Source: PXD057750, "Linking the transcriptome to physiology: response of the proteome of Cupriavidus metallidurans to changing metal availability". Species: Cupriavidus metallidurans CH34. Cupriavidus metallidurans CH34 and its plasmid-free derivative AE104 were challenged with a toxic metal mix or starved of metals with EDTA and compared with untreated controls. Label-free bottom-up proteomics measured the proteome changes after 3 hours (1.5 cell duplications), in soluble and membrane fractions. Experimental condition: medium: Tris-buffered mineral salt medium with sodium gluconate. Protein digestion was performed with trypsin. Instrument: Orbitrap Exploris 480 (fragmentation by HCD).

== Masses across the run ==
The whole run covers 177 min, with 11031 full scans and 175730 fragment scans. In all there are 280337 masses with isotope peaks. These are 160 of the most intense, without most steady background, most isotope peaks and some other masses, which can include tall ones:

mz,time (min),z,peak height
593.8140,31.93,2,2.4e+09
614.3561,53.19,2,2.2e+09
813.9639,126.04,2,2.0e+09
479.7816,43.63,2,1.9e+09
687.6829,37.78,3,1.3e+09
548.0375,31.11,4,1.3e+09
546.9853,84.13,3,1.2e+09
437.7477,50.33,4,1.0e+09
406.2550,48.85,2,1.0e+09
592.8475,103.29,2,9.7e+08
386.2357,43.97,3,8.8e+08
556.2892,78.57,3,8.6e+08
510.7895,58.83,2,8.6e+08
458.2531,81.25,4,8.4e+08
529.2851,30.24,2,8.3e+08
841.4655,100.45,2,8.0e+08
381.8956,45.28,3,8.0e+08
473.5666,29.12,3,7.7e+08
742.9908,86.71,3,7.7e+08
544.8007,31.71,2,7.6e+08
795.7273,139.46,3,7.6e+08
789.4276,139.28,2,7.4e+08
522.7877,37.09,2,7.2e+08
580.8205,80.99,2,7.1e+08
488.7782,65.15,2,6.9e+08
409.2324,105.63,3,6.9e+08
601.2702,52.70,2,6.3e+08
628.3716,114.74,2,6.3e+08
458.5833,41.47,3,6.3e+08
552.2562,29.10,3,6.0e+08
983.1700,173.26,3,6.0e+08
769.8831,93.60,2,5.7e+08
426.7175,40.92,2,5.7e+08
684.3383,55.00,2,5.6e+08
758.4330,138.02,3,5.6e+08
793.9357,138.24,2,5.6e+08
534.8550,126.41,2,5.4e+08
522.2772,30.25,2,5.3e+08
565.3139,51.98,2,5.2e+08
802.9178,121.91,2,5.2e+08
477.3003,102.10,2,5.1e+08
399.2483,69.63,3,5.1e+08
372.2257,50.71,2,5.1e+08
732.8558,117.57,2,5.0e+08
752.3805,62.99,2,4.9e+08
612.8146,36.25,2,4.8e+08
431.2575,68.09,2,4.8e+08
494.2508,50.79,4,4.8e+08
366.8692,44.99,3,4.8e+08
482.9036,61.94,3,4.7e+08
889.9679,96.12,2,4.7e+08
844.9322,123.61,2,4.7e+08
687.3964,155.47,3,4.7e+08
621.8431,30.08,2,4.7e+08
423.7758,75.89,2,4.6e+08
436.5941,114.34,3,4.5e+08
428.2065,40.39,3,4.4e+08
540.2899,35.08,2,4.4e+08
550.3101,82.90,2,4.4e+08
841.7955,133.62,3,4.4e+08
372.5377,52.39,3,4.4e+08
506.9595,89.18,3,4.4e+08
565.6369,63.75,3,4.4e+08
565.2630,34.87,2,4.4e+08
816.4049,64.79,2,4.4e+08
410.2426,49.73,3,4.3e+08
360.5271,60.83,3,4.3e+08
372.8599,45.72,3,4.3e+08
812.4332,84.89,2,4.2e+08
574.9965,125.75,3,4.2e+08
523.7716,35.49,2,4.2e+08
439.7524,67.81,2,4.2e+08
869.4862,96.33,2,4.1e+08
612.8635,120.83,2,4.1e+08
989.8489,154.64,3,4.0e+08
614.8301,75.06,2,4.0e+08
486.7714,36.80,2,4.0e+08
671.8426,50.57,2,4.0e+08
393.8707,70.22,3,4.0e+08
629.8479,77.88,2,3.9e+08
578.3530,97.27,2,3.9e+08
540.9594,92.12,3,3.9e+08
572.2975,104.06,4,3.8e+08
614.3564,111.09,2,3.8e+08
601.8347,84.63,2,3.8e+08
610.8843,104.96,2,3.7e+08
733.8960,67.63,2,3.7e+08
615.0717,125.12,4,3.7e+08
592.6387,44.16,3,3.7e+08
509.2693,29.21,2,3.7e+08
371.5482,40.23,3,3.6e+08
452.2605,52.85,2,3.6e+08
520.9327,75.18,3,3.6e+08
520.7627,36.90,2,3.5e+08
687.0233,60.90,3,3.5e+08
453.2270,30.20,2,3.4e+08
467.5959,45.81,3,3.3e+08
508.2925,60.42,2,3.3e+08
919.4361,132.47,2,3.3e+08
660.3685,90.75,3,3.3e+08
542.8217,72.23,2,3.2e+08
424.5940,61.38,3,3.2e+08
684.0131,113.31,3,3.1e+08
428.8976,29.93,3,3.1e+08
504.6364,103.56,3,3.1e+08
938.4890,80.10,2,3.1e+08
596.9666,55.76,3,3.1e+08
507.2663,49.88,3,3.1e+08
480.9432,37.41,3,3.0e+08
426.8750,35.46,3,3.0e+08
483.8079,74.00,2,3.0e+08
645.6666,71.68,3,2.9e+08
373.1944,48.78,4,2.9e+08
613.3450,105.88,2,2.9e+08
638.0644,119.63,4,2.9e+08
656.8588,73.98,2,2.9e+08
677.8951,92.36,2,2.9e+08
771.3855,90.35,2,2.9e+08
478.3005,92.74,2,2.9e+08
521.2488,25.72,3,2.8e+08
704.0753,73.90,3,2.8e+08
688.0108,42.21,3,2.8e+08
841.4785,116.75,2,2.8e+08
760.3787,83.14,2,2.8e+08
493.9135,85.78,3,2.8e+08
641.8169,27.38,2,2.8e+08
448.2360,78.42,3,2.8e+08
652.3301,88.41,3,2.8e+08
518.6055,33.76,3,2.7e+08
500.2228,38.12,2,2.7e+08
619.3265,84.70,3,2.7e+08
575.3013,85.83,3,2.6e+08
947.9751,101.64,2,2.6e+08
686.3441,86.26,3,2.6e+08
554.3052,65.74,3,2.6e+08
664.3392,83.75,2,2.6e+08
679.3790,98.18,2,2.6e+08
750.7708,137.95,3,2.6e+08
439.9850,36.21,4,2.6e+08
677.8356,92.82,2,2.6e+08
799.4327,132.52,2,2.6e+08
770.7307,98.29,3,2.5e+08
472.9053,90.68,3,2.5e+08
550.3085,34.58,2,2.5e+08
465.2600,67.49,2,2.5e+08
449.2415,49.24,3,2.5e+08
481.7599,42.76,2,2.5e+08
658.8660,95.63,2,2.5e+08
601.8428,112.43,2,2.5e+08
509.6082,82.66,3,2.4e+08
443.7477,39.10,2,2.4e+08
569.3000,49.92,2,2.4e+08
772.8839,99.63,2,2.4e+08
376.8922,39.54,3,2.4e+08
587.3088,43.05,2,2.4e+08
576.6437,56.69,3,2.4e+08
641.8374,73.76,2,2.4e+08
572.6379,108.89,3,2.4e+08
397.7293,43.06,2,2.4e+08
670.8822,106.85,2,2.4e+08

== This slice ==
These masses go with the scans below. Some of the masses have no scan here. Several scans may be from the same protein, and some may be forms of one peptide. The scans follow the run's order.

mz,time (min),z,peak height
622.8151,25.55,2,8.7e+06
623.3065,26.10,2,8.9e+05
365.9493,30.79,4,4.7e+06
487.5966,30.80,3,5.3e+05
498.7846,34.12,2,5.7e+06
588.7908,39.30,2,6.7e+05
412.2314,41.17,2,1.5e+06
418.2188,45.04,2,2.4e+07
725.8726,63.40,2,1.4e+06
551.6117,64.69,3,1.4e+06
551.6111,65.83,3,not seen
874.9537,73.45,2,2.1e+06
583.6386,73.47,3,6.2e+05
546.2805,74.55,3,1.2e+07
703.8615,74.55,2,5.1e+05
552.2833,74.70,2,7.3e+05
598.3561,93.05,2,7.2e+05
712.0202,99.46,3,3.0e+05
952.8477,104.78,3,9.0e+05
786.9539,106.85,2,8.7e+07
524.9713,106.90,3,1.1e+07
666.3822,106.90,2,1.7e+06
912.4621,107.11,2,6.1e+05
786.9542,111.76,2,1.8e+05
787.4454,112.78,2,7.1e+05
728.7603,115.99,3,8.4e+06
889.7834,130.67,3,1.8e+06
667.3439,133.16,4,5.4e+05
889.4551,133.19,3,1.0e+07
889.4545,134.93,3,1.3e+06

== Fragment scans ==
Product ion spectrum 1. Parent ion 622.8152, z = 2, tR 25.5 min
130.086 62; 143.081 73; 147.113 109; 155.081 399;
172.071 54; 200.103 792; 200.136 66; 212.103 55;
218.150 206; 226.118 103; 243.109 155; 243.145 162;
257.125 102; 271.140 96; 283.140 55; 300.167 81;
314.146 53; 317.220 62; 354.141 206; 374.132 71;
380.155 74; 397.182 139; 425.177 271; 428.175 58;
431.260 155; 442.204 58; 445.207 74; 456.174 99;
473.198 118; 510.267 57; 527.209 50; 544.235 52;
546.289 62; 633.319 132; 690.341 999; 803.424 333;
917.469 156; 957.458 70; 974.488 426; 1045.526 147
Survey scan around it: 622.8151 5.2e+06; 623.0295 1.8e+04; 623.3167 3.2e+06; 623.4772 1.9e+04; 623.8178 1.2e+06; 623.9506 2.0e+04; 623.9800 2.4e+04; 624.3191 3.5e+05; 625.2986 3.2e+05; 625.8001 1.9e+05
Peptide candidates:
* AGAAGNIGSDNVAK (99%)
Protein: Extra-cytoplasmatic solute receptor (bug, Q1LFC4)
Explained peaks:
130.086,y1-NH3+
143.081,internal-AA
147.113,y1+
172.071,internal-GN
200.103,b3+
218.150,y2+
243.109,internal-AGN
243.145,a4+
257.125,internal-GAAG
271.140,b4+
314.146,internal-AAGN
317.220,y3+
374.132,internal-GSDN
425.177,b6-NH3+
431.260,y4+
442.204,b6+
546.289,y5+
633.319,y6+
690.341,y7+
803.424,y8+
917.469,y9+
957.458,y10-NH3+
974.488,y10+
1045.526,y11+

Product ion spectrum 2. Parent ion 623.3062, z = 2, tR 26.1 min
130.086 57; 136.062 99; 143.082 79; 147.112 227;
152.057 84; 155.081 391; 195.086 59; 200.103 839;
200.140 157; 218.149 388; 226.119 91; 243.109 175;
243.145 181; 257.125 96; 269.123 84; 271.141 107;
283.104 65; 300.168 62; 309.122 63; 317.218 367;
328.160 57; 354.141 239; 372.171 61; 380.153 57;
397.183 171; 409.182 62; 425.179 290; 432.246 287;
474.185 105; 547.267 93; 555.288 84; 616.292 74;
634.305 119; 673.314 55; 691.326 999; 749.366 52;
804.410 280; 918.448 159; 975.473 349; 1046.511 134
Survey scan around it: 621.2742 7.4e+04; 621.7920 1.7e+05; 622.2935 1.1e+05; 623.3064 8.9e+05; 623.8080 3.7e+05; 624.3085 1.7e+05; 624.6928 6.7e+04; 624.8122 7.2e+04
Against scan 1, the neutral mass is about 0.98 Da heavier. The peaks in common include that scan's b3+, b4+, y1+, y2+ and y3+. Moved by the same mass: scan 1's y4+ to 432.246, y5+ to 547.267, y6+ to 634.305, y7+ to 691.326, y8+ to 804.410.
Peptide candidates:
* AGAAGNIGSDN(+0.98)VAK (99%)
Protein: Extra-cytoplasmatic solute receptor (bug, Q1LFC4)
Explained peaks:
130.086,y1-NH3+
143.082,internal-AA
147.112,y1+
200.103,b3+
200.140,y2-H2O+
218.149,y2+
243.109,internal-AGN
243.145,a4+
257.125,internal-GAAG
271.141,b4+
300.168,a5+
317.218,y3+
328.160,b5+
425.179,b6-NH3+
432.246,y4+
547.267,y5+
555.288,b7+
616.292,y6-H2O+
634.305,y6+
673.314,y7-H2O+
691.326,y7+
804.410,y8+
918.448,y9+
975.473,y10+
1046.511,y11+

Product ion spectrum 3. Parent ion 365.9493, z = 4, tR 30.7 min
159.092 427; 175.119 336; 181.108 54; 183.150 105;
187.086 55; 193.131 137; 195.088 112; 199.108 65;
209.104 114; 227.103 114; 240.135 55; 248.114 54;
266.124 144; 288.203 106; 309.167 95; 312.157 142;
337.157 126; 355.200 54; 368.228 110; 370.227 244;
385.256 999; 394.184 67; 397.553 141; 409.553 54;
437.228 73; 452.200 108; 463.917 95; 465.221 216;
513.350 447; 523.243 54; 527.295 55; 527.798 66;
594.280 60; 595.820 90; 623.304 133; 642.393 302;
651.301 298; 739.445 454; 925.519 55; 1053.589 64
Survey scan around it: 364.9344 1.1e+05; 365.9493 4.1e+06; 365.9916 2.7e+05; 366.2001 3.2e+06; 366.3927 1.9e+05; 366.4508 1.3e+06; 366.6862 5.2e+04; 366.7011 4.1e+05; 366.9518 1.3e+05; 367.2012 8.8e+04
Peptide candidates:
* AGAAHGAWPEKPIR (99%)
Protein: Extra-cytoplasmatic solute receptor (bug, Q1LFC4)
Explained peaks:
159.092,W immonium
175.119,y1+
181.108,internal-AH-CO
193.131,y3++
195.088,internal-HG
199.108,internal-PE-CO
209.104,internal-AH
227.103,internal-PE
266.124,internal-AHG
288.203,y2+
355.200,internal-PEK
368.228,y3-NH3+
370.227,y6++
385.256,y3+
397.553,y10+++
437.228,a6+
463.917,y13+++
465.221,b6+
513.350,y4+
527.295,y9++
527.798,y9++ iso1
595.820,y10++
642.393,y5+
739.445,y6+
925.519,y7+
1053.589,y9+

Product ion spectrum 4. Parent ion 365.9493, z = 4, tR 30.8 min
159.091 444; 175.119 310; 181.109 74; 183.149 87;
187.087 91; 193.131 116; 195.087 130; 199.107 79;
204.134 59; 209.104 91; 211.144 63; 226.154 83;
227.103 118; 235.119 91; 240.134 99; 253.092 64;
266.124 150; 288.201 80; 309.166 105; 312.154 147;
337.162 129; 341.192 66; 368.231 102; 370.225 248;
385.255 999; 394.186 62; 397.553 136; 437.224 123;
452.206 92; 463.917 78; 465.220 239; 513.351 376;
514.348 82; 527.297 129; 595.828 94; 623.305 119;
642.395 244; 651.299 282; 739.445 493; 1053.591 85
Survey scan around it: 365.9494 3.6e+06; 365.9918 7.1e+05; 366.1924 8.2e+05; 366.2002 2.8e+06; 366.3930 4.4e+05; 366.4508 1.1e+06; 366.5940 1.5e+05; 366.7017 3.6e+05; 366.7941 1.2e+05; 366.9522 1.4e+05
The same precursor as scan 3 and at about the same time. Shared peaks include scan 3's y5+, y6+, y6++, y9+, y9++, y10++, y10+++ and y13+++.
Peptide candidates:
* AGAAHGAWPEKPIR (99%)
Protein: Extra-cytoplasmatic solute receptor (bug, Q1LFC4)
Explained peaks:
159.091,W immonium
175.119,y1+
181.109,internal-AH-CO
183.149,internal-PI-CO
193.131,y3++
195.087,internal-HG
199.107,internal-PE-CO
209.104,internal-AH
211.144,internal-PI
226.154,internal-KP
227.103,internal-PE
266.124,internal-AHG
288.201,y2+
337.162,internal-GAAH
368.231,y3-NH3+
370.225,y6++
385.255,y3+
397.553,y10+++
437.224,a6+
452.206,internal-HGAW
463.917,y13+++
465.220,b6+
513.351,y4+
527.297,y9++
595.828,y10++
642.395,y5+
739.445,y6+
1053.591,y9+

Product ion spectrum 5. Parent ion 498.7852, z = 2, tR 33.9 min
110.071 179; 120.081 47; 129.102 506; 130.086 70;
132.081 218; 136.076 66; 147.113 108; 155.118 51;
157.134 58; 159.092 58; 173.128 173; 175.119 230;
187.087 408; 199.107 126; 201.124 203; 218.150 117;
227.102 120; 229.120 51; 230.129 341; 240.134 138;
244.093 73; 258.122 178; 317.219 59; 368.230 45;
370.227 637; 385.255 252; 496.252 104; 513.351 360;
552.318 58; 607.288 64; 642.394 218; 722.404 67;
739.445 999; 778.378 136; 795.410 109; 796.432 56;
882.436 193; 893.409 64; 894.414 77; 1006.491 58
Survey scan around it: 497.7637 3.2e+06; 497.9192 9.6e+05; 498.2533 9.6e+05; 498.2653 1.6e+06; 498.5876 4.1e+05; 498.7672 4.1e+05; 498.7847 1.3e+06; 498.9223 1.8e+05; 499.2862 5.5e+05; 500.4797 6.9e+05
Against scan 3, the neutral mass is about 464.21 Da lighter. Shared peaks include scan 3's y1+, y3+, y4+, y5+, y6+ and y6++.
Peptide candidates:
* AWPEKPIR (99%)
Protein: Extra-cytoplasmatic solute receptor (bug, Q1LFC4)
Explained peaks:
159.092,W immonium
175.119,y1+
199.107,internal-PE-CO
227.102,internal-PE
230.129,a2+
258.122,b2+
368.230,y3-NH3+
370.227,y6++
385.255,y3+
513.351,y4+
642.394,y5+
739.445,y6+

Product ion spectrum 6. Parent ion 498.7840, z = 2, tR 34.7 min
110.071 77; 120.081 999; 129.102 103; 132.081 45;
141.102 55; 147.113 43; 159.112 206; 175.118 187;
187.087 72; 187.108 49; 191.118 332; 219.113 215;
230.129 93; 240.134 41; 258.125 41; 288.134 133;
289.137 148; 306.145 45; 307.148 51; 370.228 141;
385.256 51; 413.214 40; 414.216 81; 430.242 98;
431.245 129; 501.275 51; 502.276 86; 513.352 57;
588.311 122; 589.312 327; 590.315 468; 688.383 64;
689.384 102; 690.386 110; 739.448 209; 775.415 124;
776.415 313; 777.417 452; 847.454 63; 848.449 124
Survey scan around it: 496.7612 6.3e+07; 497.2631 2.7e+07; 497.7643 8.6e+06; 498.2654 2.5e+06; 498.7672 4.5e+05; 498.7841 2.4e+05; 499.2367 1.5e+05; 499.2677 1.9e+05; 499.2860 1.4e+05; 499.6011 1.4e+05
The same precursor as scan 5. Shared peaks include that scan's b2+, y1+, y3+, y4+, y6+ and y6++.
Peptide candidates:
* AWPEKPIR (70%)
* something else (30%)
Protein: Extra-cytoplasmatic solute receptor (bug, Q1LFC4), if the peptide is right
Explained peaks:
175.118,y1+
230.129,a2+
258.125,b2+
370.228,y6++
385.256,y3+
513.352,y4+
739.448,y6+

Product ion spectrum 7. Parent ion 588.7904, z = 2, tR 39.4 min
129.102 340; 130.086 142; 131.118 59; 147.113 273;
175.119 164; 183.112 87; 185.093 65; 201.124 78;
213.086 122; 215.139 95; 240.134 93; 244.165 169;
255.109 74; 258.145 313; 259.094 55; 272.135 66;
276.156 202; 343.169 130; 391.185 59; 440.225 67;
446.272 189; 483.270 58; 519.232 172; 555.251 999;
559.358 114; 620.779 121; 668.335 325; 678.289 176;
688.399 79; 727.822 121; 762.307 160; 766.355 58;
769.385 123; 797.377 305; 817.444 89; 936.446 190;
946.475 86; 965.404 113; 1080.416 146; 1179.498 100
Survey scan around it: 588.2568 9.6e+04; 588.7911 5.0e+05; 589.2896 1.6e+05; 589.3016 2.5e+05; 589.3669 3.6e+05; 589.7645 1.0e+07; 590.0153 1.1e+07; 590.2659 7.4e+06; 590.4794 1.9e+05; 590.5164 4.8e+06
Peptide candidates:
* ETEEEIGLTR (90%)
Protein: NTP pyrophosphohydrolase (Oxidative damage repair enzyme) MutT/nudix family (Rmet_0752, Q1LQD8)
Explained peaks:
175.119,y1+
213.086,b2-H2O+
446.272,y4+
559.358,y5+
688.399,y6+
817.444,y7+
946.475,y8+

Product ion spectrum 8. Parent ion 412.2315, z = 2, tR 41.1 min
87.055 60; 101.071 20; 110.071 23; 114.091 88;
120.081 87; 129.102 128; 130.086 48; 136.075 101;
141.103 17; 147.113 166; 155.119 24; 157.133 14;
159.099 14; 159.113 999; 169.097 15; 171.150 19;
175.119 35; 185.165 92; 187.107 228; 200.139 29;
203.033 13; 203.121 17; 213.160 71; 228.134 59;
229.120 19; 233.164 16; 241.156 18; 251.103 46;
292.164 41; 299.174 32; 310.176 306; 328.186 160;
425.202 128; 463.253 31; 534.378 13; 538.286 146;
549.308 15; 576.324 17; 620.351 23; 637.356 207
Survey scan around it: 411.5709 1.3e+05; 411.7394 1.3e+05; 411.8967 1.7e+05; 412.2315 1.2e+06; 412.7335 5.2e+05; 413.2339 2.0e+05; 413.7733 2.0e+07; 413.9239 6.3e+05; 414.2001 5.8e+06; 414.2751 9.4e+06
Peptide candidates:
* SVVLDYK (99%)
Protein: Extra-cytoplasmatic solute receptor (bug, Q1LFC4)
Explained peaks:
129.102,y1-H2O+
130.086,y1-NH3+
136.075,Y immonium
147.113,y1+
159.113,a2+
169.097,b2-H2O+
185.165,internal-VL-CO
187.107,b2+
213.160,internal-VL
229.120,internal-LD
292.164,y2-H2O+
310.176,y2+
328.186,internal-VLD
425.202,y3+
538.286,y4+
637.356,y5+

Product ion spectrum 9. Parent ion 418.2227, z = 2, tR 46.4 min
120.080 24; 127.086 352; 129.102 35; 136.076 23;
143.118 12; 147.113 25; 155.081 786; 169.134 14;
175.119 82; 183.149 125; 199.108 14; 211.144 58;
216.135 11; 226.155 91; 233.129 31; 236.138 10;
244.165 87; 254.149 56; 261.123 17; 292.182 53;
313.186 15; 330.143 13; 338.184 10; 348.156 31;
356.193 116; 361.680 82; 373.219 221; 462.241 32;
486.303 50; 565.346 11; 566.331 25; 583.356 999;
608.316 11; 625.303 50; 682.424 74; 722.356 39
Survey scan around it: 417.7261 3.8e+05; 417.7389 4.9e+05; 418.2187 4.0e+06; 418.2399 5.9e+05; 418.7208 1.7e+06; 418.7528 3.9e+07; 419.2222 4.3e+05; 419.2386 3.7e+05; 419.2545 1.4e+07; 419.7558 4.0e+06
Peptide candidates:
* LPYSMPK (99%)
Protein: Extra-cytoplasmatic solute receptor (bug, Q1LFC4)
Explained peaks:
129.102,y1-H2O+
136.076,Y immonium
147.113,y1+
183.149,a2+
211.144,b2+
226.155,y2-H2O+
244.165,y2+
361.680,y6++
462.241,y4+
625.303,y5+
722.356,y6+

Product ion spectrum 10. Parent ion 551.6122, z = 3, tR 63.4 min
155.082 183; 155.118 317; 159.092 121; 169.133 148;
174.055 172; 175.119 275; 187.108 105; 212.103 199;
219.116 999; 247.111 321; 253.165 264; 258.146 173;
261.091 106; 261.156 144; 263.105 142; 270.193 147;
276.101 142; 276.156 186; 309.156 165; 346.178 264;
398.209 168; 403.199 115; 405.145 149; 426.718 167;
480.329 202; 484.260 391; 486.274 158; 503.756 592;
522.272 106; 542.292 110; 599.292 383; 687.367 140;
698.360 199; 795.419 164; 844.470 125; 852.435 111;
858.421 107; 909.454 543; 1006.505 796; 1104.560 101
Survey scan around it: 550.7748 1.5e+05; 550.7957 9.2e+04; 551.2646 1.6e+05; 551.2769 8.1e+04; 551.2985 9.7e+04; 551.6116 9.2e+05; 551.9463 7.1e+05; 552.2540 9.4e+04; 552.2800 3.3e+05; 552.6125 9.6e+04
Peptide candidates:
* M(+15.99)VVGFPPGGPVDTHAR (99%)
Protein: Extra-cytoplasmatic solute receptor (bug, Q1LFC4)
Explained peaks:
155.082,internal-PG
175.119,y1+
212.103,internal-PGG
219.116,a2+
247.111,b2+
309.156,internal-PPGG
346.178,b3+
398.209,y7++
403.199,b4+
426.718,y8++
484.260,y4+
486.274,b5-CH4SO+
503.756,y10++
599.292,y5+
698.360,y6+
795.419,y7+
852.435,y8+
858.421,b9+
909.454,y9+
1006.505,y10+

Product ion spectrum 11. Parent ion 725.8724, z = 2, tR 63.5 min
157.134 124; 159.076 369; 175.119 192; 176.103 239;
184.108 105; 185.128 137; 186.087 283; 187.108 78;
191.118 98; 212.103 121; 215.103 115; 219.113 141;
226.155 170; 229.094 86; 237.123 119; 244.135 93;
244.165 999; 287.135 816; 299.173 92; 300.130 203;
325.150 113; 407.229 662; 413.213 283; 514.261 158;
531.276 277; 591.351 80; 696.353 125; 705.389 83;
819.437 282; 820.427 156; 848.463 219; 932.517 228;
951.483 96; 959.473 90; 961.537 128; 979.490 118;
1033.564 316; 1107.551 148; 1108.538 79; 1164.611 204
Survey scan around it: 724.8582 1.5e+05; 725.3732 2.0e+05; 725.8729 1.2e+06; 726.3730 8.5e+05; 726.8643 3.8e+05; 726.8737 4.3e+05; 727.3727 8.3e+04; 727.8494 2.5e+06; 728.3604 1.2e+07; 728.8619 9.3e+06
Peptide candidates:
* TGQMTINNAIYPK (99%)
Protein: Extra-cytoplasmatic solute receptor (bug, Q1LFC4)
Explained peaks:
157.134,internal-AI-CO
159.076,b2+
185.128,internal-AI
186.087,internal-GQ
226.155,y2-H2O+
229.094,internal-NN
244.165,y2+
287.135,b3+
299.173,internal-NAI
300.130,internal-NNA
407.229,y3+
413.213,internal-INNA
591.351,y5+
705.389,y6+
819.437,y7+
932.517,y8+
1033.564,y9+
1164.611,y10+

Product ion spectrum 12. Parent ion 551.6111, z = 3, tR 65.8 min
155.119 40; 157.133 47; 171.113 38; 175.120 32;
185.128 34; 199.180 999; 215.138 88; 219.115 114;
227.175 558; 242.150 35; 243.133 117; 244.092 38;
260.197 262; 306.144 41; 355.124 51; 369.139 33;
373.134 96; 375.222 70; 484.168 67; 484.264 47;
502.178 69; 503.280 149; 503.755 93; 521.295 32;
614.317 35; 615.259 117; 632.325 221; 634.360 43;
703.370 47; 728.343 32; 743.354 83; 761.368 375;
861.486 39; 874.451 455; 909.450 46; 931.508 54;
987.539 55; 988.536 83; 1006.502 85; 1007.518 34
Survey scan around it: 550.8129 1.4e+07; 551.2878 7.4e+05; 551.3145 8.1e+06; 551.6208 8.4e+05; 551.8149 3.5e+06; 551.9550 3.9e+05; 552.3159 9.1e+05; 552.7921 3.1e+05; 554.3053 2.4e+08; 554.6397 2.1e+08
Same precursor as scan 10, but 2 min later. Shared peaks include that scan's y1+, y4+, y9+, y10+ and y10++.
Peptide candidates:
* M(+15.99)VVGFPPGGPVDTHAR (90%)
Protein: Extra-cytoplasmatic solute receptor (bug, Q1LFC4)
Explained peaks:
175.120,y1+
219.115,a2+
484.264,y4+
503.755,y10++
909.450,y9+
1006.502,y10+
Probably mixed in: LLIEEGADIK, charge 2, m/z 550.81; its peaks: b2+ 227.175, y2+ 260.197, y3+ 375.222, y5+ 503.280, y6+ 632.325, y7+ 761.368, y8+ 874.451, y9+ 987.539

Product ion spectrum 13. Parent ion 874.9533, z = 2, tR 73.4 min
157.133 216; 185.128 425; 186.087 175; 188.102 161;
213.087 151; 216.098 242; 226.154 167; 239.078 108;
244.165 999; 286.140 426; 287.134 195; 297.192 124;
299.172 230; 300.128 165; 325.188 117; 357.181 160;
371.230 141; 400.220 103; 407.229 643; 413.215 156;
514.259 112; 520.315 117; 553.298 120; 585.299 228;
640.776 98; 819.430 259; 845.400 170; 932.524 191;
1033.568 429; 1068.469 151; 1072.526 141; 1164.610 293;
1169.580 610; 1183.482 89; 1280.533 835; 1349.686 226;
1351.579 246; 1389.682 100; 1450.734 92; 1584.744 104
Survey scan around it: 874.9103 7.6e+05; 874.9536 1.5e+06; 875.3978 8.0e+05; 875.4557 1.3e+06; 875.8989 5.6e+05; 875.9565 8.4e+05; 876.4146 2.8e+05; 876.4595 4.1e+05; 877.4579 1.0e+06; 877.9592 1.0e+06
Relative to scan 11, this peptide measures about 298.16 Da heavier. The peaks in common include scan 11's y2+, y3+, y7+, y8+, y9+ and y10+. Moved by the same mass: that scan's b3+ to 585.299 (b6+ here).
Peptide candidates:
* IANTGQMTINNAIYPK (99%)
Protein: Extra-cytoplasmatic solute receptor (bug, Q1LFC4)
Explained peaks:
157.133,a2+
185.128,b2+
186.087,internal-AN
188.102,internal-NT-CO
216.098,internal-NT
226.154,y2-H2O+
244.165,y2+
287.134,internal-ANT
299.172,b3+
300.128,internal-NNA
400.220,b4+
407.229,y3+
413.215,internal-INNA
520.315,y4+
585.299,b6+
819.430,y7+
932.524,y8+
1033.568,y9+
1164.610,y10+
1349.686,y12+
1450.734,y13+

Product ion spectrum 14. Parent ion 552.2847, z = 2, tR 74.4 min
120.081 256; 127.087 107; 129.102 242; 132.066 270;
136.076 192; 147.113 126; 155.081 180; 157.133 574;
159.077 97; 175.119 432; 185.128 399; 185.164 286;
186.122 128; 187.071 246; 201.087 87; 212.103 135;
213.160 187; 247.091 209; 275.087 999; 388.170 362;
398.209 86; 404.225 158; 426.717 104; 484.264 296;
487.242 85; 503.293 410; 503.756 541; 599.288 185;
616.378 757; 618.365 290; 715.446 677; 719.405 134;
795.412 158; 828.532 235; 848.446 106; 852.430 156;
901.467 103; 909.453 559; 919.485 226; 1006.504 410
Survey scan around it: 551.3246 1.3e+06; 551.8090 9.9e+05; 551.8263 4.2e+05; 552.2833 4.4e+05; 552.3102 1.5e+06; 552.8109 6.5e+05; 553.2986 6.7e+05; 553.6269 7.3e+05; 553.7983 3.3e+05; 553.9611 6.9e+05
Compared with scan 12, the neutral mass is about 549.26 Da lighter. Recurring here: that scan's y1+, y4+, y9+, y10+ and y10++.
Peptide candidates:
* PPGGPVDTHAR (99%)
Protein: Extra-cytoplasmatic solute receptor (bug, Q1LFC4)
Explained peaks:
175.119,y1+
212.103,internal-PGG
398.209,y7++
426.717,y8++
484.264,y4+
503.756,y10++
599.288,y5+
795.412,y7+
852.430,y8+
909.453,y9+
1006.504,y10+

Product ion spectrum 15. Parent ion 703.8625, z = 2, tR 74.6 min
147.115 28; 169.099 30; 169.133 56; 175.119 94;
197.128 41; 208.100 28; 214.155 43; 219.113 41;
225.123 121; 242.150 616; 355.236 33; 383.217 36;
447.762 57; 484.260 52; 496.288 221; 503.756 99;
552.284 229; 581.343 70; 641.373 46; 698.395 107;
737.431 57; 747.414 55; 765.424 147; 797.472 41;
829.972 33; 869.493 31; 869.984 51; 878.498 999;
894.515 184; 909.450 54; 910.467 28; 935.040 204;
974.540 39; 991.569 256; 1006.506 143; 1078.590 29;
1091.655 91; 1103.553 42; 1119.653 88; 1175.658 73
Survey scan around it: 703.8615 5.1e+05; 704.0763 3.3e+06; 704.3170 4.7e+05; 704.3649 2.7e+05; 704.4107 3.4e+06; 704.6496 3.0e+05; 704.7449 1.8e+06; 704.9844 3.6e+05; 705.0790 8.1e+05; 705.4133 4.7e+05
Against scan 14, the neutral mass is about 303.16 Da heavier. The peaks in common include that scan's y1+, y4+, y9+, y10+ and y10++.
Peptide candidates:
* VGFPPGGPVDTHAR (90%)
Protein: Extra-cytoplasmatic solute receptor (bug, Q1LFC4)
Explained peaks:
175.119,y1+
383.217,y3+
484.260,y4+
503.756,y10++
552.284,y11++
909.450,y9+
1006.506,y10+
1103.553,y11+

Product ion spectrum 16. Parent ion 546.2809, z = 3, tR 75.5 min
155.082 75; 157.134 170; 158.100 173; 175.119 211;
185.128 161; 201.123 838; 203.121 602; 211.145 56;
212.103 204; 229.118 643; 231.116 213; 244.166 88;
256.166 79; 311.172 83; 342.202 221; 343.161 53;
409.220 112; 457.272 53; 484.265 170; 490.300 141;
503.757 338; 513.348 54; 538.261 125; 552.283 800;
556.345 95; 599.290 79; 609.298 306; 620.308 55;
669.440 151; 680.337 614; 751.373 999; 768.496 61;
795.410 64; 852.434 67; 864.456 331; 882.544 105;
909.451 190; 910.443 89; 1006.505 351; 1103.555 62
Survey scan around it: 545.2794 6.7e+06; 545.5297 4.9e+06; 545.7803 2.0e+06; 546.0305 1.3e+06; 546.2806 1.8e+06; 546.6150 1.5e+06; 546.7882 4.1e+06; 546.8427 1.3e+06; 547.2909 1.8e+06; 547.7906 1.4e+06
Compared with scan 12, this peptide measures about 15.99 Da lighter. Shared peaks include that scan's y1+, y4+, y9+, y10+ and y10++.
Peptide candidates:
* MVVGFPPGGPVDTHAR (99%)
Protein: Extra-cytoplasmatic solute receptor (bug, Q1LFC4)
Explained peaks:
155.082,internal-PG
175.119,y1+
203.121,a2+
212.103,internal-PGG
231.116,b2+
256.166,internal-VVG
311.172,internal-GGPV
484.265,y4+
503.757,y10++
552.283,y11++
599.290,y5+
795.410,y7+
852.434,y8+
909.451,y9+
1006.505,y10+
1103.555,y11+
Probably mixed in: DLLAAAEYAR, charge 2, m/z 546.79; its peaks: b2+ 229.118, b3+ 342.202, y3+ 409.220, y4+ 538.261, y5+ 609.298, y6+ 680.337, y7+ 751.373, y8+ 864.456

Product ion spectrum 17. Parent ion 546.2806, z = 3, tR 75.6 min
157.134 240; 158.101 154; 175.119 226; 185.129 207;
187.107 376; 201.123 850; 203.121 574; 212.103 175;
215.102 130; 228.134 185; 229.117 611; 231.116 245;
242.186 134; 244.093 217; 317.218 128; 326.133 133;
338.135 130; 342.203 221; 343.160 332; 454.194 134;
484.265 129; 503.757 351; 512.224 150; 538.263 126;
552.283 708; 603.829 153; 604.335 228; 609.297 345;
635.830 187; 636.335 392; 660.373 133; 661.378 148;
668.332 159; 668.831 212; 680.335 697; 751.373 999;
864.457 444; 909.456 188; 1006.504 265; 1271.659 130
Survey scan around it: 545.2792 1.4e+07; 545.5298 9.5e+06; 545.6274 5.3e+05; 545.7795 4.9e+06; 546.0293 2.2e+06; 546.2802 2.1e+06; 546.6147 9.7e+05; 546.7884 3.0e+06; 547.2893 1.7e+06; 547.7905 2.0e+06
Same precursor as scan 16 and at about the same time. The peaks in common include that scan's b2+, y1+, y4+, y9+, y10+, y10++ and y11++.
Peptide candidates:
* MVVGFPPGGPVDTHAR (90%)
Protein: Extra-cytoplasmatic solute receptor (bug, Q1LFC4)
Explained peaks:
175.119,y1+
203.121,a2+
212.103,internal-PGG
231.116,b2+
484.265,y4+
503.757,y10++
552.283,y11++
909.456,y9+
1006.504,y10+
Probably mixed in: DLLAAAEYAR, charge 2, m/z 546.79; its peaks: b2+ 229.117, b3+ 342.203, y4+ 538.263, y5+ 609.297, y6+ 680.335, y7+ 751.373, y8+ 864.457

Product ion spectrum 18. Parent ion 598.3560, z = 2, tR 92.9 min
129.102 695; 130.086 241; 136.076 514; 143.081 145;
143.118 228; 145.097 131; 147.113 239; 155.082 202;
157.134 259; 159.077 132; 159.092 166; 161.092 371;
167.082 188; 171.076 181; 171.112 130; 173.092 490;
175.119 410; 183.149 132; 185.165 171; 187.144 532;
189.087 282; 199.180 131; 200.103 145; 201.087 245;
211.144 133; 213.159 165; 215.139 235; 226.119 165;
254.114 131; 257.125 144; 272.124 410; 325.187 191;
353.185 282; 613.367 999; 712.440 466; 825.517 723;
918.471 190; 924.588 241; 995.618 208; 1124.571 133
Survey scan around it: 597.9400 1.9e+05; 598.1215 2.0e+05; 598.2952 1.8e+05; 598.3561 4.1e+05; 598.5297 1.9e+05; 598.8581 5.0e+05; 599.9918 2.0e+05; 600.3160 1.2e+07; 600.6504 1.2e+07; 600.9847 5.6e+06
Peptide candidates:
* EAAVLVPLVER (99%)
Protein: NTP pyrophosphohydrolase (Oxidative damage repair enzyme) MutT/nudix family (Rmet_0752, Q1LQD8)
Explained peaks:
143.081,internal-AA
143.118,internal-AV-CO
171.112,internal-AV
173.092,a2+
175.119,y1+
183.149,internal-PL-CO
185.165,internal-VL-CO
201.087,b2+
211.144,internal-PL
213.159,internal-VL
254.114,b3-H2O+
272.124,b3+
353.185,b4-H2O+
613.367,y5+
712.440,y6+
825.517,y7+
924.588,y8+
995.618,y9+

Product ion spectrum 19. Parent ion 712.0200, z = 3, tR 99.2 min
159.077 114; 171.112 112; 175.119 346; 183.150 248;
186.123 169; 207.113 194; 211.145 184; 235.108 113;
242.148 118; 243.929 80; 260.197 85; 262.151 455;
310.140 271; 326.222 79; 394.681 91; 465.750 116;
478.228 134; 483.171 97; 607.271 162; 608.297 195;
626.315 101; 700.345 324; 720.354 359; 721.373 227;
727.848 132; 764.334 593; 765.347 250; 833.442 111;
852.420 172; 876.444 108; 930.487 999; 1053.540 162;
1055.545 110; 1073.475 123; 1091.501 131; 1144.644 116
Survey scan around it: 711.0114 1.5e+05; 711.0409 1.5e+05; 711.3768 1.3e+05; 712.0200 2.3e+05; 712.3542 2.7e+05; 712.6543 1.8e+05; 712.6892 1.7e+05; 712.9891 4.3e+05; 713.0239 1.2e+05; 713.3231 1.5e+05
Peptide candidates:
* M(+15.99)RPTFDPETLPIIETDSR (95%)
Protein: NTP pyrophosphohydrolase (Oxidative damage repair enzyme) MutT/nudix family (Rmet_0752, Q1LQD8)
Explained peaks:
175.119,y1+
183.150,internal-LP-CO
211.145,internal-LP
262.151,y2+
465.750,y8++
478.228,y4+
607.271,y5+
700.345,b6-CH4SO+
720.354,y6+
764.334,b6+
833.442,y7+
930.487,y8+
1073.475,b9-H2O+

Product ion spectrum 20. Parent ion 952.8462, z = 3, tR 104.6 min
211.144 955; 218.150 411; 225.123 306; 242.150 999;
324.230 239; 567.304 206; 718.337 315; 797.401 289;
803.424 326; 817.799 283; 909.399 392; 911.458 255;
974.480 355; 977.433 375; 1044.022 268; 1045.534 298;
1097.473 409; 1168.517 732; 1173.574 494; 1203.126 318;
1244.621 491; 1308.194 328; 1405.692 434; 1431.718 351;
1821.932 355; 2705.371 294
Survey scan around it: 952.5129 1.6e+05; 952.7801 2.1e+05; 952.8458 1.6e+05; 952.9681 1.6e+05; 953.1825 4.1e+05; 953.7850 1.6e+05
Peptide candidates:
* LQPILGQSVVLDYK(+58.01)AGAAGNIGSDNVAK (40%)
* something else (60%)
Protein: Extra-cytoplasmatic solute receptor (bug, Q1LFC4), if the peptide is right
Explained peaks:
211.144,internal-PI
218.150,y2+
225.123,b2-NH3+
242.150,b2+
324.230,internal-PIL
797.401,y16++
803.424,y8+
911.458,y18++
974.480,y10+
1045.534,y11+
1173.574,y13+
1203.126,y24++
1244.621,y14+
1308.194,y26++
1821.932,y18+

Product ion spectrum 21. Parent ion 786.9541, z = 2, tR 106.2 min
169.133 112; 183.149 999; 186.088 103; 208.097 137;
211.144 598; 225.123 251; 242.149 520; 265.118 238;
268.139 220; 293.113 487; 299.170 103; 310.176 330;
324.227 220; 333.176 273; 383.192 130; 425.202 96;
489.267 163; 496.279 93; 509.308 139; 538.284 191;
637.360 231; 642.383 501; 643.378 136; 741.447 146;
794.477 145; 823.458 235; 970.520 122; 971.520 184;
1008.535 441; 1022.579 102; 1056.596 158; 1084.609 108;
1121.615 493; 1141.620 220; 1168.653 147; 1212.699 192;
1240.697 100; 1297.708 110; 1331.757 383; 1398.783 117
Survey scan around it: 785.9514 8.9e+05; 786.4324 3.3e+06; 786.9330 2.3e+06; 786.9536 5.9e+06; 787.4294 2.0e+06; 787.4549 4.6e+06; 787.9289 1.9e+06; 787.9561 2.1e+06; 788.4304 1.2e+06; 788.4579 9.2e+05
Relative to scan 8, this peptide measures about 749.45 Da heavier. The peaks in common include scan 8's y2+, y3+, y4+ and y5+.
Peptide candidates:
* LQPILGQSVVLDYK (99%)
Protein: Extra-cytoplasmatic solute receptor (bug, Q1LFC4)
Explained peaks:
225.123,b2-NH3+
242.149,b2+
299.170,internal-LGQ
310.176,y2+
324.227,internal-PIL
425.202,y3+
509.308,internal-PILGQ
538.284,y4+
637.360,y5+
823.458,y7+
1008.535,y9+
1121.615,y10+
1331.757,y12+

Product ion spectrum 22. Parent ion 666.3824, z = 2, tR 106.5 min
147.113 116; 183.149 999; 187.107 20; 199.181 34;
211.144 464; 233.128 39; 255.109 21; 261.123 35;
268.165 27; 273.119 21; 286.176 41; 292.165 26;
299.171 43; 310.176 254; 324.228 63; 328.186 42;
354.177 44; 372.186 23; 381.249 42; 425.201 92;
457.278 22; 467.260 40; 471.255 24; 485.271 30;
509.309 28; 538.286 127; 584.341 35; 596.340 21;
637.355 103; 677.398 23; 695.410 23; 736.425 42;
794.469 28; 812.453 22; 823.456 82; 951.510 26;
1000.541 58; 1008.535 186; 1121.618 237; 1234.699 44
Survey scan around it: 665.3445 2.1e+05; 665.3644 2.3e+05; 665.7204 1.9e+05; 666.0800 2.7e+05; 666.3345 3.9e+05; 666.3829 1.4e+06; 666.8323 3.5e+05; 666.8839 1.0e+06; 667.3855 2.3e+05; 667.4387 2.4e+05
Against scan 21, this peptide measures about 241.14 Da lighter. Shared peaks include scan 21's y2+, y3+, y4+, y5+, y7+, y9+ and y10+.
Peptide candidates:
* PILGQSVVLDYK (99%)
Protein: Extra-cytoplasmatic solute receptor (bug, Q1LFC4)
Explained peaks:
147.113,y1+
183.149,a2+
187.107,internal-SV
211.144,b2+
255.109,internal-GQS-H2O
268.165,internal-SVV-H2O
273.119,internal-GQS
286.176,internal-SVV
292.165,y2-H2O+
299.171,internal-LGQ
310.176,y2+
324.228,b3+
328.186,internal-VLD
372.186,internal-GQSV
381.249,b4+
425.201,y3+
467.260,y8-H2O++
509.309,b5+
538.286,y4+
596.340,b6+
637.355,y5+
677.398,b7-H2O+
695.410,b7+
736.425,y6+
794.469,b8+
823.456,y7+
951.510,y8+
1008.535,y9+
1121.618,y10+
1234.699,y11+

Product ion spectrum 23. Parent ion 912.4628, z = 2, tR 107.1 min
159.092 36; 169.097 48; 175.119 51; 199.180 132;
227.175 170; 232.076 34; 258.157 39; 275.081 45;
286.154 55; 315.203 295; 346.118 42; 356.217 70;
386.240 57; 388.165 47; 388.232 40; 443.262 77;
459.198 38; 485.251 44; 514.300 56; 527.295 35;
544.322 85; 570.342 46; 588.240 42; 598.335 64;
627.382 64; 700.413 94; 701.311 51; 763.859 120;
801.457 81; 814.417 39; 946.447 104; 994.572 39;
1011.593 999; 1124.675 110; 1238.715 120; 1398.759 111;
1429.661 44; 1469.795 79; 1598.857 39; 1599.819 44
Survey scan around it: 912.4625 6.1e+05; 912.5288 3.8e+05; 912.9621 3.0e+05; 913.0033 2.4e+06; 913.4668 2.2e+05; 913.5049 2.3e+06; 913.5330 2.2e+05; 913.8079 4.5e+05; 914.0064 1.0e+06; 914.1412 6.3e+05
Peptide candidates:
* LLAPPAWEPELTDESR (90%)
Protein: NTP pyrophosphohydrolase (Oxidative damage repair enzyme) MutT/nudix family (Rmet_0752, Q1LQD8)
Explained peaks:
159.092,W immonium
175.119,y1+
199.180,a2+
227.175,b2+
763.859,y13++
946.447,y8+
1429.661,y12+
Probably mixed in: ILEAC(+57.02)NLPLTGVGVVNR, charge 2, m/z 913.00; its peaks: b3+ 356.217, y3+ 388.232, y5+ 544.322, y7+ 700.413, y8+ 801.457, b7+ 814.417, y10+ 1011.593, y11+ 1124.675, y12+ 1238.715, y13+ 1398.759, y14+ 1469.795

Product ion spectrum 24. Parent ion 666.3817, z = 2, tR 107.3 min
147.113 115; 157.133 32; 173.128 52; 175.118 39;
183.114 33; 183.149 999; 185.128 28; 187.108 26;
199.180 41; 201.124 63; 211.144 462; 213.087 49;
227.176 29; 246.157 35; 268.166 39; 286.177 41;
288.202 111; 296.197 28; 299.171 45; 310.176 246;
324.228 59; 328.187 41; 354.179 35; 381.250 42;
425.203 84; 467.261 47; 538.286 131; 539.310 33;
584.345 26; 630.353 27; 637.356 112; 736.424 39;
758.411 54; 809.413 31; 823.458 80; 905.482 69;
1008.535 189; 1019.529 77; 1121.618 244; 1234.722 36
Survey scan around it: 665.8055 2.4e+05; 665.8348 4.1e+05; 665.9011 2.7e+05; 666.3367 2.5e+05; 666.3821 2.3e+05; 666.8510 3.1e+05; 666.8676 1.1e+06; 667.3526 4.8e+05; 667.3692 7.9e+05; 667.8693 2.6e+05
Same precursor as scan 22. Shared peaks include that scan's y2+, y3+, y4+, y5+, y6+, y7+, y9+ and y10+.
Peptide candidates:
* PILGQSVVLDYK (99%)
Protein: Extra-cytoplasmatic solute receptor (bug, Q1LFC4)
Explained peaks:
147.113,y1+
183.149,a2+
187.108,internal-SV
199.180,internal-IL-CO
211.144,b2+
227.176,internal-IL
268.166,internal-SVV-H2O
286.177,internal-SVV
299.171,internal-LGQ
310.176,y2+
324.228,b3+
328.187,internal-VLD
381.250,b4+
425.203,y3+
538.286,y4+
637.356,y5+
736.424,y6+
823.458,y7+
1008.535,y9+
1121.618,y10+

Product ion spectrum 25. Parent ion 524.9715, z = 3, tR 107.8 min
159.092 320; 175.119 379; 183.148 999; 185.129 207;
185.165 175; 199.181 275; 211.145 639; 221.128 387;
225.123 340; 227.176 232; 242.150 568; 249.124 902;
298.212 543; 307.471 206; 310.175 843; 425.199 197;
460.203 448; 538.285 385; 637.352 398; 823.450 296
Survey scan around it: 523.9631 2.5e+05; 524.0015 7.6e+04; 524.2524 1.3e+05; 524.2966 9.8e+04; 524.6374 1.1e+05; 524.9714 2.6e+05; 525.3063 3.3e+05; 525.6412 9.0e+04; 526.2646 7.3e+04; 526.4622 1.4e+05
Same neutral mass as scan 21, in a different charge state, but 2 min later. The peaks in common include that scan's b2+, y2+, y3+, y4+, y5+ and y7+.
Peptide candidates:
* LQPILGQSVVLDYK (90%)
Protein: Extra-cytoplasmatic solute receptor (bug, Q1LFC4)
Explained peaks:
225.123,b2-NH3+
242.150,b2+
310.175,y2+
425.199,y3+
538.285,y4+
637.352,y5+
823.450,y7+

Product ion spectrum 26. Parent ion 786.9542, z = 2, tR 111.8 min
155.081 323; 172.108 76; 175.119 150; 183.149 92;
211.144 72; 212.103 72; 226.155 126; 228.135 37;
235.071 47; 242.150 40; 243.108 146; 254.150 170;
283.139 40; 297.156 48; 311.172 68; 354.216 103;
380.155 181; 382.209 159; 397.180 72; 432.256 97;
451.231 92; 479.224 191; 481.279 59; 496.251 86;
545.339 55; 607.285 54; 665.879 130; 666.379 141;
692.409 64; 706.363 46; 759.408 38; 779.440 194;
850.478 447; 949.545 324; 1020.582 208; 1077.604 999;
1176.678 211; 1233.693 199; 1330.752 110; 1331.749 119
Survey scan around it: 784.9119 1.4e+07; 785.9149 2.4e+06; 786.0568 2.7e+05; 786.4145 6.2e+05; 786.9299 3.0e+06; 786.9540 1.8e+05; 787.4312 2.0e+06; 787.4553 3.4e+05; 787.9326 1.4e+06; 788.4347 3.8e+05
Peptide candidates:
* LQPILGQSVVLDYK (60%)
* something else (40%)
Protein: Extra-cytoplasmatic solute receptor (bug, Q1LFC4), if the peptide is right
Explained peaks:
242.150,b2+
496.251,y9-NH3++
666.379,y12++
1331.749,y12+

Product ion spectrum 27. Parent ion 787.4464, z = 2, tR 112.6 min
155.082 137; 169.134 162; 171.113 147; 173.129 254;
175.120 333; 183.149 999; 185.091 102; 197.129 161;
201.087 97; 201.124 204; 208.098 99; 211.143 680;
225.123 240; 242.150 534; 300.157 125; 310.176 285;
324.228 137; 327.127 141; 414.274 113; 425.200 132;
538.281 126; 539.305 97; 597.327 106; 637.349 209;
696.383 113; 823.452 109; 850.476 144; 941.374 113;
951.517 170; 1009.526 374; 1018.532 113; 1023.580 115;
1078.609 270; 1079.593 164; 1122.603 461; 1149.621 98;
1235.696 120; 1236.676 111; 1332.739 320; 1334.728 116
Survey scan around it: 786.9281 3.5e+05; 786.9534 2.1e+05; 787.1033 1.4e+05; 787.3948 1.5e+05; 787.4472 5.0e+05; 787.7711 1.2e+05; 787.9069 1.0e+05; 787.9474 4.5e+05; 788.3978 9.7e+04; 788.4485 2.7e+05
Against scan 21, the neutral mass is about 0.98 Da heavier. Shared peaks include scan 21's b2+, y2+, y3+, y4+, y5+ and y7+. Moved by the same mass: scan 21's y9+ to 1009.526, y10+ to 1122.603, y12+ to 1332.739.
Peptide candidates:
* LQPILGQ(+0.98)SVVLDYK (85%)
* something else (15%)
Protein: Extra-cytoplasmatic solute receptor (bug, Q1LFC4)
Explained peaks:
225.123,b2-NH3+
242.150,b2+
300.157,internal-LGQ(+0.98)
310.176,y2+
324.228,internal-PIL
425.200,y3+
538.281,y4+
597.327,internal-PILGQ(+0.98)S
637.349,y5+
823.452,y7+
1009.526,y9+
1122.603,y10+
1235.696,y11+
1332.739,y12+

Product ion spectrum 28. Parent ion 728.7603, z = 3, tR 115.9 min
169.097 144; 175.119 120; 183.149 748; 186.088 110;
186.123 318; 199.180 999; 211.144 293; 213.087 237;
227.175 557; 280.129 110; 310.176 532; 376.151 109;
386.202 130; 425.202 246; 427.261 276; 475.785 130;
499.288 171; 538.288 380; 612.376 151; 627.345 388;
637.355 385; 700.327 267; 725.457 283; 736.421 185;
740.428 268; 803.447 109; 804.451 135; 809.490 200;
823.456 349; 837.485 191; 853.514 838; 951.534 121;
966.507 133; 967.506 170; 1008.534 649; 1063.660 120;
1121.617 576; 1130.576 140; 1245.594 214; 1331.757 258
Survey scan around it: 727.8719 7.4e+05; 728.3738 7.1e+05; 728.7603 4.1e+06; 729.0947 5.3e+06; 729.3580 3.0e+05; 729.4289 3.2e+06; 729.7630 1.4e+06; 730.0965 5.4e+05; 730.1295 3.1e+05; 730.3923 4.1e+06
Relative to scan 21, this peptide measures about 611.37 Da heavier. Shared peaks include that scan's y2+, y3+, y4+, y5+, y7+, y9+, y10+ and y12+. Moved by the same mass: that scan's b2+ to 853.514 (b7+ here).
Peptide candidates:
* ILAEK(+57.02)LQPILGQSVVLDYK (55%)
* ILAE(+57.02)KLQPILGQSVVLDYK (15%)
* something else (30%)
Protein: Extra-cytoplasmatic solute receptor (bug, Q1LFC4), if the peptide is right
Explained peaks for the first candidate:
183.149,internal-PI-CO
186.088,internal-GQ
199.180,a2+
211.144,internal-PI
227.175,b2+
310.176,y2+
386.202,internal-AEK(+57.02)
425.202,y3+
475.785,b8++
499.288,internal-LAEK(+57.02)
538.288,y4+
612.376,b5+
637.355,y5+
725.457,b6+
736.421,y6+
823.456,y7+
853.514,b7+
1008.534,y9+
1063.660,b9+
1121.617,y10+
1331.757,y12+

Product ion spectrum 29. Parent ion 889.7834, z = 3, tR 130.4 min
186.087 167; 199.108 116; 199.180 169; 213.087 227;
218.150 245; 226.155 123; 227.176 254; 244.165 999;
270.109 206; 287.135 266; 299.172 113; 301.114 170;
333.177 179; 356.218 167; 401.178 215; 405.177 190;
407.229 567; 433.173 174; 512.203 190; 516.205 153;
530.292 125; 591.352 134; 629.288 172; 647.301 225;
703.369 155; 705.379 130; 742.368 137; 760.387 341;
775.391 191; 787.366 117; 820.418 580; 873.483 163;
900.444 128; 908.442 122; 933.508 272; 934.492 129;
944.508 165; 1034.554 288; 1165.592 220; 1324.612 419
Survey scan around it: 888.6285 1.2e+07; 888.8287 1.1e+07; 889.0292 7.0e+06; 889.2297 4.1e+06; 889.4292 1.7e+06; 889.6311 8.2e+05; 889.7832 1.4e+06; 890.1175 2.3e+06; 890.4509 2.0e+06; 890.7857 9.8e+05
Relative to scan 11, the neutral mass is about 1216.60 Da heavier. The peaks in common include scan 11's y2+, y3+ and y5+.
Peptide candidates:
* SAPDGYTLLIANTGQMTINN(+0.98)AIYPK (55%)
* SAPDGYTLLIANTGQMTIN(+0.98)NAIYPK (30%)
Protein: Extra-cytoplasmatic solute receptor (bug, Q1LFC4)
Explained peaks for the first candidate:
226.155,y2-H2O+
244.165,y2+
270.109,internal-PDG
287.135,internal-ANT
299.172,internal-IAN
301.114,internal-NN(+0.98)A
401.178,internal-NTGQ
407.229,y3+
433.173,internal-PDGY
591.352,y5+
647.301,internal-PDGYTL
787.366,b8-H2O+
820.418,y7+
900.444,b9-H2O+
933.508,y8+
1034.554,y9+
1165.592,y10+

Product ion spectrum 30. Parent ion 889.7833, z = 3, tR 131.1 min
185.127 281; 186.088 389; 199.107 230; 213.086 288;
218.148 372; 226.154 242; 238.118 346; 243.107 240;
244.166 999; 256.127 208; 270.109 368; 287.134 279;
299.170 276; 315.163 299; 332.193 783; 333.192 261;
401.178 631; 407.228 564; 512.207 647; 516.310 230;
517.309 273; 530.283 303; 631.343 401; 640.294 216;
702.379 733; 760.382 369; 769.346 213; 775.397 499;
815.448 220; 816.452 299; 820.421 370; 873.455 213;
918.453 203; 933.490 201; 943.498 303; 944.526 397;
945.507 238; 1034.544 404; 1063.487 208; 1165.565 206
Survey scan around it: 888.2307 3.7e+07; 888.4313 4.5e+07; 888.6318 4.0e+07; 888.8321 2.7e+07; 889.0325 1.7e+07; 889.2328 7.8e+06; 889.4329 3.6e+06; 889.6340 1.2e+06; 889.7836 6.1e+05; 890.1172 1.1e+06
Peptide candidates:
* SAPDGYTLLIANTGQMTINN(+0.98)AIYPK (55%)
* SAPDGYTLLIANTGQMTIN(+0.98)NAIYPK (35%)
* something else (10%)
Protein: Extra-cytoplasmatic solute receptor (bug, Q1LFC4)
Explained peaks for the first candidate:
226.154,y2-H2O+
238.118,b3-H2O+
244.166,y2+
256.127,b3+
270.109,internal-PDG
287.134,internal-ANT
299.170,internal-IAN
401.178,internal-NTGQ
407.228,y3+
820.421,y7+
918.453,b9+
933.490,y8+
1034.544,y9+

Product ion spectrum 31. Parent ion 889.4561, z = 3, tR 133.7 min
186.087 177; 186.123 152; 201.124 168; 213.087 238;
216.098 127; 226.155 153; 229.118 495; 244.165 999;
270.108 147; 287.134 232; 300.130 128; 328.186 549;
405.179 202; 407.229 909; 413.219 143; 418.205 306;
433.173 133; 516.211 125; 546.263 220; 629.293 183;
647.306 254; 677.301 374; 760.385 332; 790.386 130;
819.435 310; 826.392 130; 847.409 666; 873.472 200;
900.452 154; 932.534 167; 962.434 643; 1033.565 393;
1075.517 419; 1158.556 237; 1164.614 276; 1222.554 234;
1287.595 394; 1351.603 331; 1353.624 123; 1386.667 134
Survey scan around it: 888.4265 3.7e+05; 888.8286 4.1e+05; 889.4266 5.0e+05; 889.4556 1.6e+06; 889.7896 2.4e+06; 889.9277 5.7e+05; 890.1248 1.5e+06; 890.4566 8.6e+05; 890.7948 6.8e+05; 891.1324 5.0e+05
Compared with scan 13, this peptide measures about 917.45 Da heavier. Recurring here: scan 13's y2+, y3+, y7+, y9+ and y10+.
Peptide candidates:
* SAPDGYTLLIANTGQMTINNAIYPK (90%)
Protein: Extra-cytoplasmatic solute receptor (bug, Q1LFC4)
Explained peaks:
226.155,y2-H2O+
244.165,y2+
270.108,internal-PDG
287.134,internal-ANT
300.130,internal-NNA
407.229,y3+
433.173,internal-PDGY
647.306,internal-PDGYTL
819.435,y7+
900.452,b9-H2O+
1033.565,y9+
1164.614,y10+

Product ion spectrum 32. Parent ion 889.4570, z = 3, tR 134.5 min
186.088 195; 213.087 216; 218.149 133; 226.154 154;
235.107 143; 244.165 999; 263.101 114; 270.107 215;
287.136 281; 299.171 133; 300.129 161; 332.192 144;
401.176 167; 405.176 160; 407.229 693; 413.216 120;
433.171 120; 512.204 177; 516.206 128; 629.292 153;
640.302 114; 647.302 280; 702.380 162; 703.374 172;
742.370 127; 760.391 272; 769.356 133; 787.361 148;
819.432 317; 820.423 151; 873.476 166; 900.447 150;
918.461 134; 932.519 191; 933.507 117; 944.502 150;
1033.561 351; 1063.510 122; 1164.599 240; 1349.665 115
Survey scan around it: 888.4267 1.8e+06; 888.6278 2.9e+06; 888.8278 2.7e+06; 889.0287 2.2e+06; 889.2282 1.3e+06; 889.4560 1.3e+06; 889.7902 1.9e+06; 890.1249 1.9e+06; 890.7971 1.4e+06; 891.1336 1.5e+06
Same precursor as scan 31. The peaks in common include that scan's y2+, y3+, y7+, y9+ and y10+.
Peptide candidates:
* SAPDGYTLLIANTGQMTINNAIYPK (90%)
Protein: Extra-cytoplasmatic solute receptor (bug, Q1LFC4)
Explained peaks:
186.088,internal-AN
213.087,internal-PD
226.154,y2-H2O+
244.165,y2+
270.107,internal-PDG
287.136,internal-ANT
299.171,internal-IAN
300.129,internal-NNA
401.176,internal-NTGQ
407.229,y3+
413.216,internal-INNA
433.171,internal-PDGY
647.302,internal-PDGYTL
787.361,b8-H2O+
819.432,y7+
900.447,b9-H2O+
918.461,b9+
932.519,y8+
1033.561,y9+
1164.599,y10+
1349.665,y12+

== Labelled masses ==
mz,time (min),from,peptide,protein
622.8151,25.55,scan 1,AGAAGNIGSDNVAK,bug
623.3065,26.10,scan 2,AGAAGNIGSDN(+0.98)VAK,bug
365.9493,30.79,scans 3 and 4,AGAAHGAWPEKPIR,bug
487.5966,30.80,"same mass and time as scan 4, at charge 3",AGAAHGAWPEKPIR,bug
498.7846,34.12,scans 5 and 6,AWPEKPIR,bug
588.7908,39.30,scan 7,ETEEEIGLTR,NTP pyrophosphohydrolase (Oxidative damage repair enzyme) MutT/nudix family (Q1LQD8)
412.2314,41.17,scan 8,SVVLDYK,bug
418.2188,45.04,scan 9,LPYSMPK,bug
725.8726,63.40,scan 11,TGQMTINNAIYPK,bug
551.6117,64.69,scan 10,M(+15.99)VVGFPPGGPVDTHAR,bug
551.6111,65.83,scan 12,M(+15.99)VVGFPPGGPVDTHAR,bug
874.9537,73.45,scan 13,IANTGQMTINNAIYPK,bug
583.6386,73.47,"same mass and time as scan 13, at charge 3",IANTGQMTINNAIYPK,bug
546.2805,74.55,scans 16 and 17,MVVGFPPGGPVDTHAR,bug
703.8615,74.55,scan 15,VGFPPGGPVDTHAR,bug
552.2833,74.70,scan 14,PPGGPVDTHAR,bug
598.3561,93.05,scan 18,EAAVLVPLVER,NTP pyrophosphohydrolase (Oxidative damage repair enzyme) MutT/nudix family (Q1LQD8)
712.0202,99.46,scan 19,M(+15.99)RPTFDPETLPIIETDSR,NTP pyrophosphohydrolase (Oxidative damage repair enzyme) MutT/nudix family (Q1LQD8)
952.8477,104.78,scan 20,LQPILGQSVVLDYK(+58.01)AGAAGNIGSDNVAK (only a guess),"bug, if the peptide is right"
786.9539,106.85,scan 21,LQPILGQSVVLDYK,bug
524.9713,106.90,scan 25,LQPILGQSVVLDYK,bug
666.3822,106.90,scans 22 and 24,PILGQSVVLDYK,bug
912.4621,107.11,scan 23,LLAPPAWEPELTDESR,NTP pyrophosphohydrolase (Oxidative damage repair enzyme) MutT/nudix family (Q1LQD8)
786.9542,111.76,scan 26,LQPILGQSVVLDYK (uncertain),"bug, if the peptide is right"
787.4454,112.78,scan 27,LQPILGQ(+0.98)SVVLDYK,bug
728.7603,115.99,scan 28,ILAEK(+57.02)LQPILGQSVVLDYK (uncertain),"bug, if the peptide is right"
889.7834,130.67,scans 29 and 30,SAPDGYTLLIANTGQMTINN(+0.98)AIYPK (site uncertain),bug
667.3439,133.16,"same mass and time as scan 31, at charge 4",SAPDGYTLLIANTGQMTINNAIYPK,bug
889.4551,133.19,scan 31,SAPDGYTLLIANTGQMTINNAIYPK,bug
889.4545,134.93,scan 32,SAPDGYTLLIANTGQMTINNAIYPK,bug

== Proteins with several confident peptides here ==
- Scans 1, 2, 3, 4, 5, 8, 9, 10, 11, 12, 13, 14, 15, 16, 17, 21, 22, 24, 25, 27, 29, 30, 31 and 32: 13 peptides of Extra-cytoplasmatic solute receptor (bug, Q1LFC4). These scans cover residues 49-78 and 84-143 of its 353 residues. Scans 6, 20, 26 and 28 may belong here too.
- Scans 7, 18, 19 and 23: 4 peptides of NTP pyrophosphohydrolase (Oxidative damage repair enzyme) MutT/nudix family (Rmet_0752, Q1LQD8). These scans cover residues 19-36, 54-69, 79-89 and 132-141 of its 244 residues.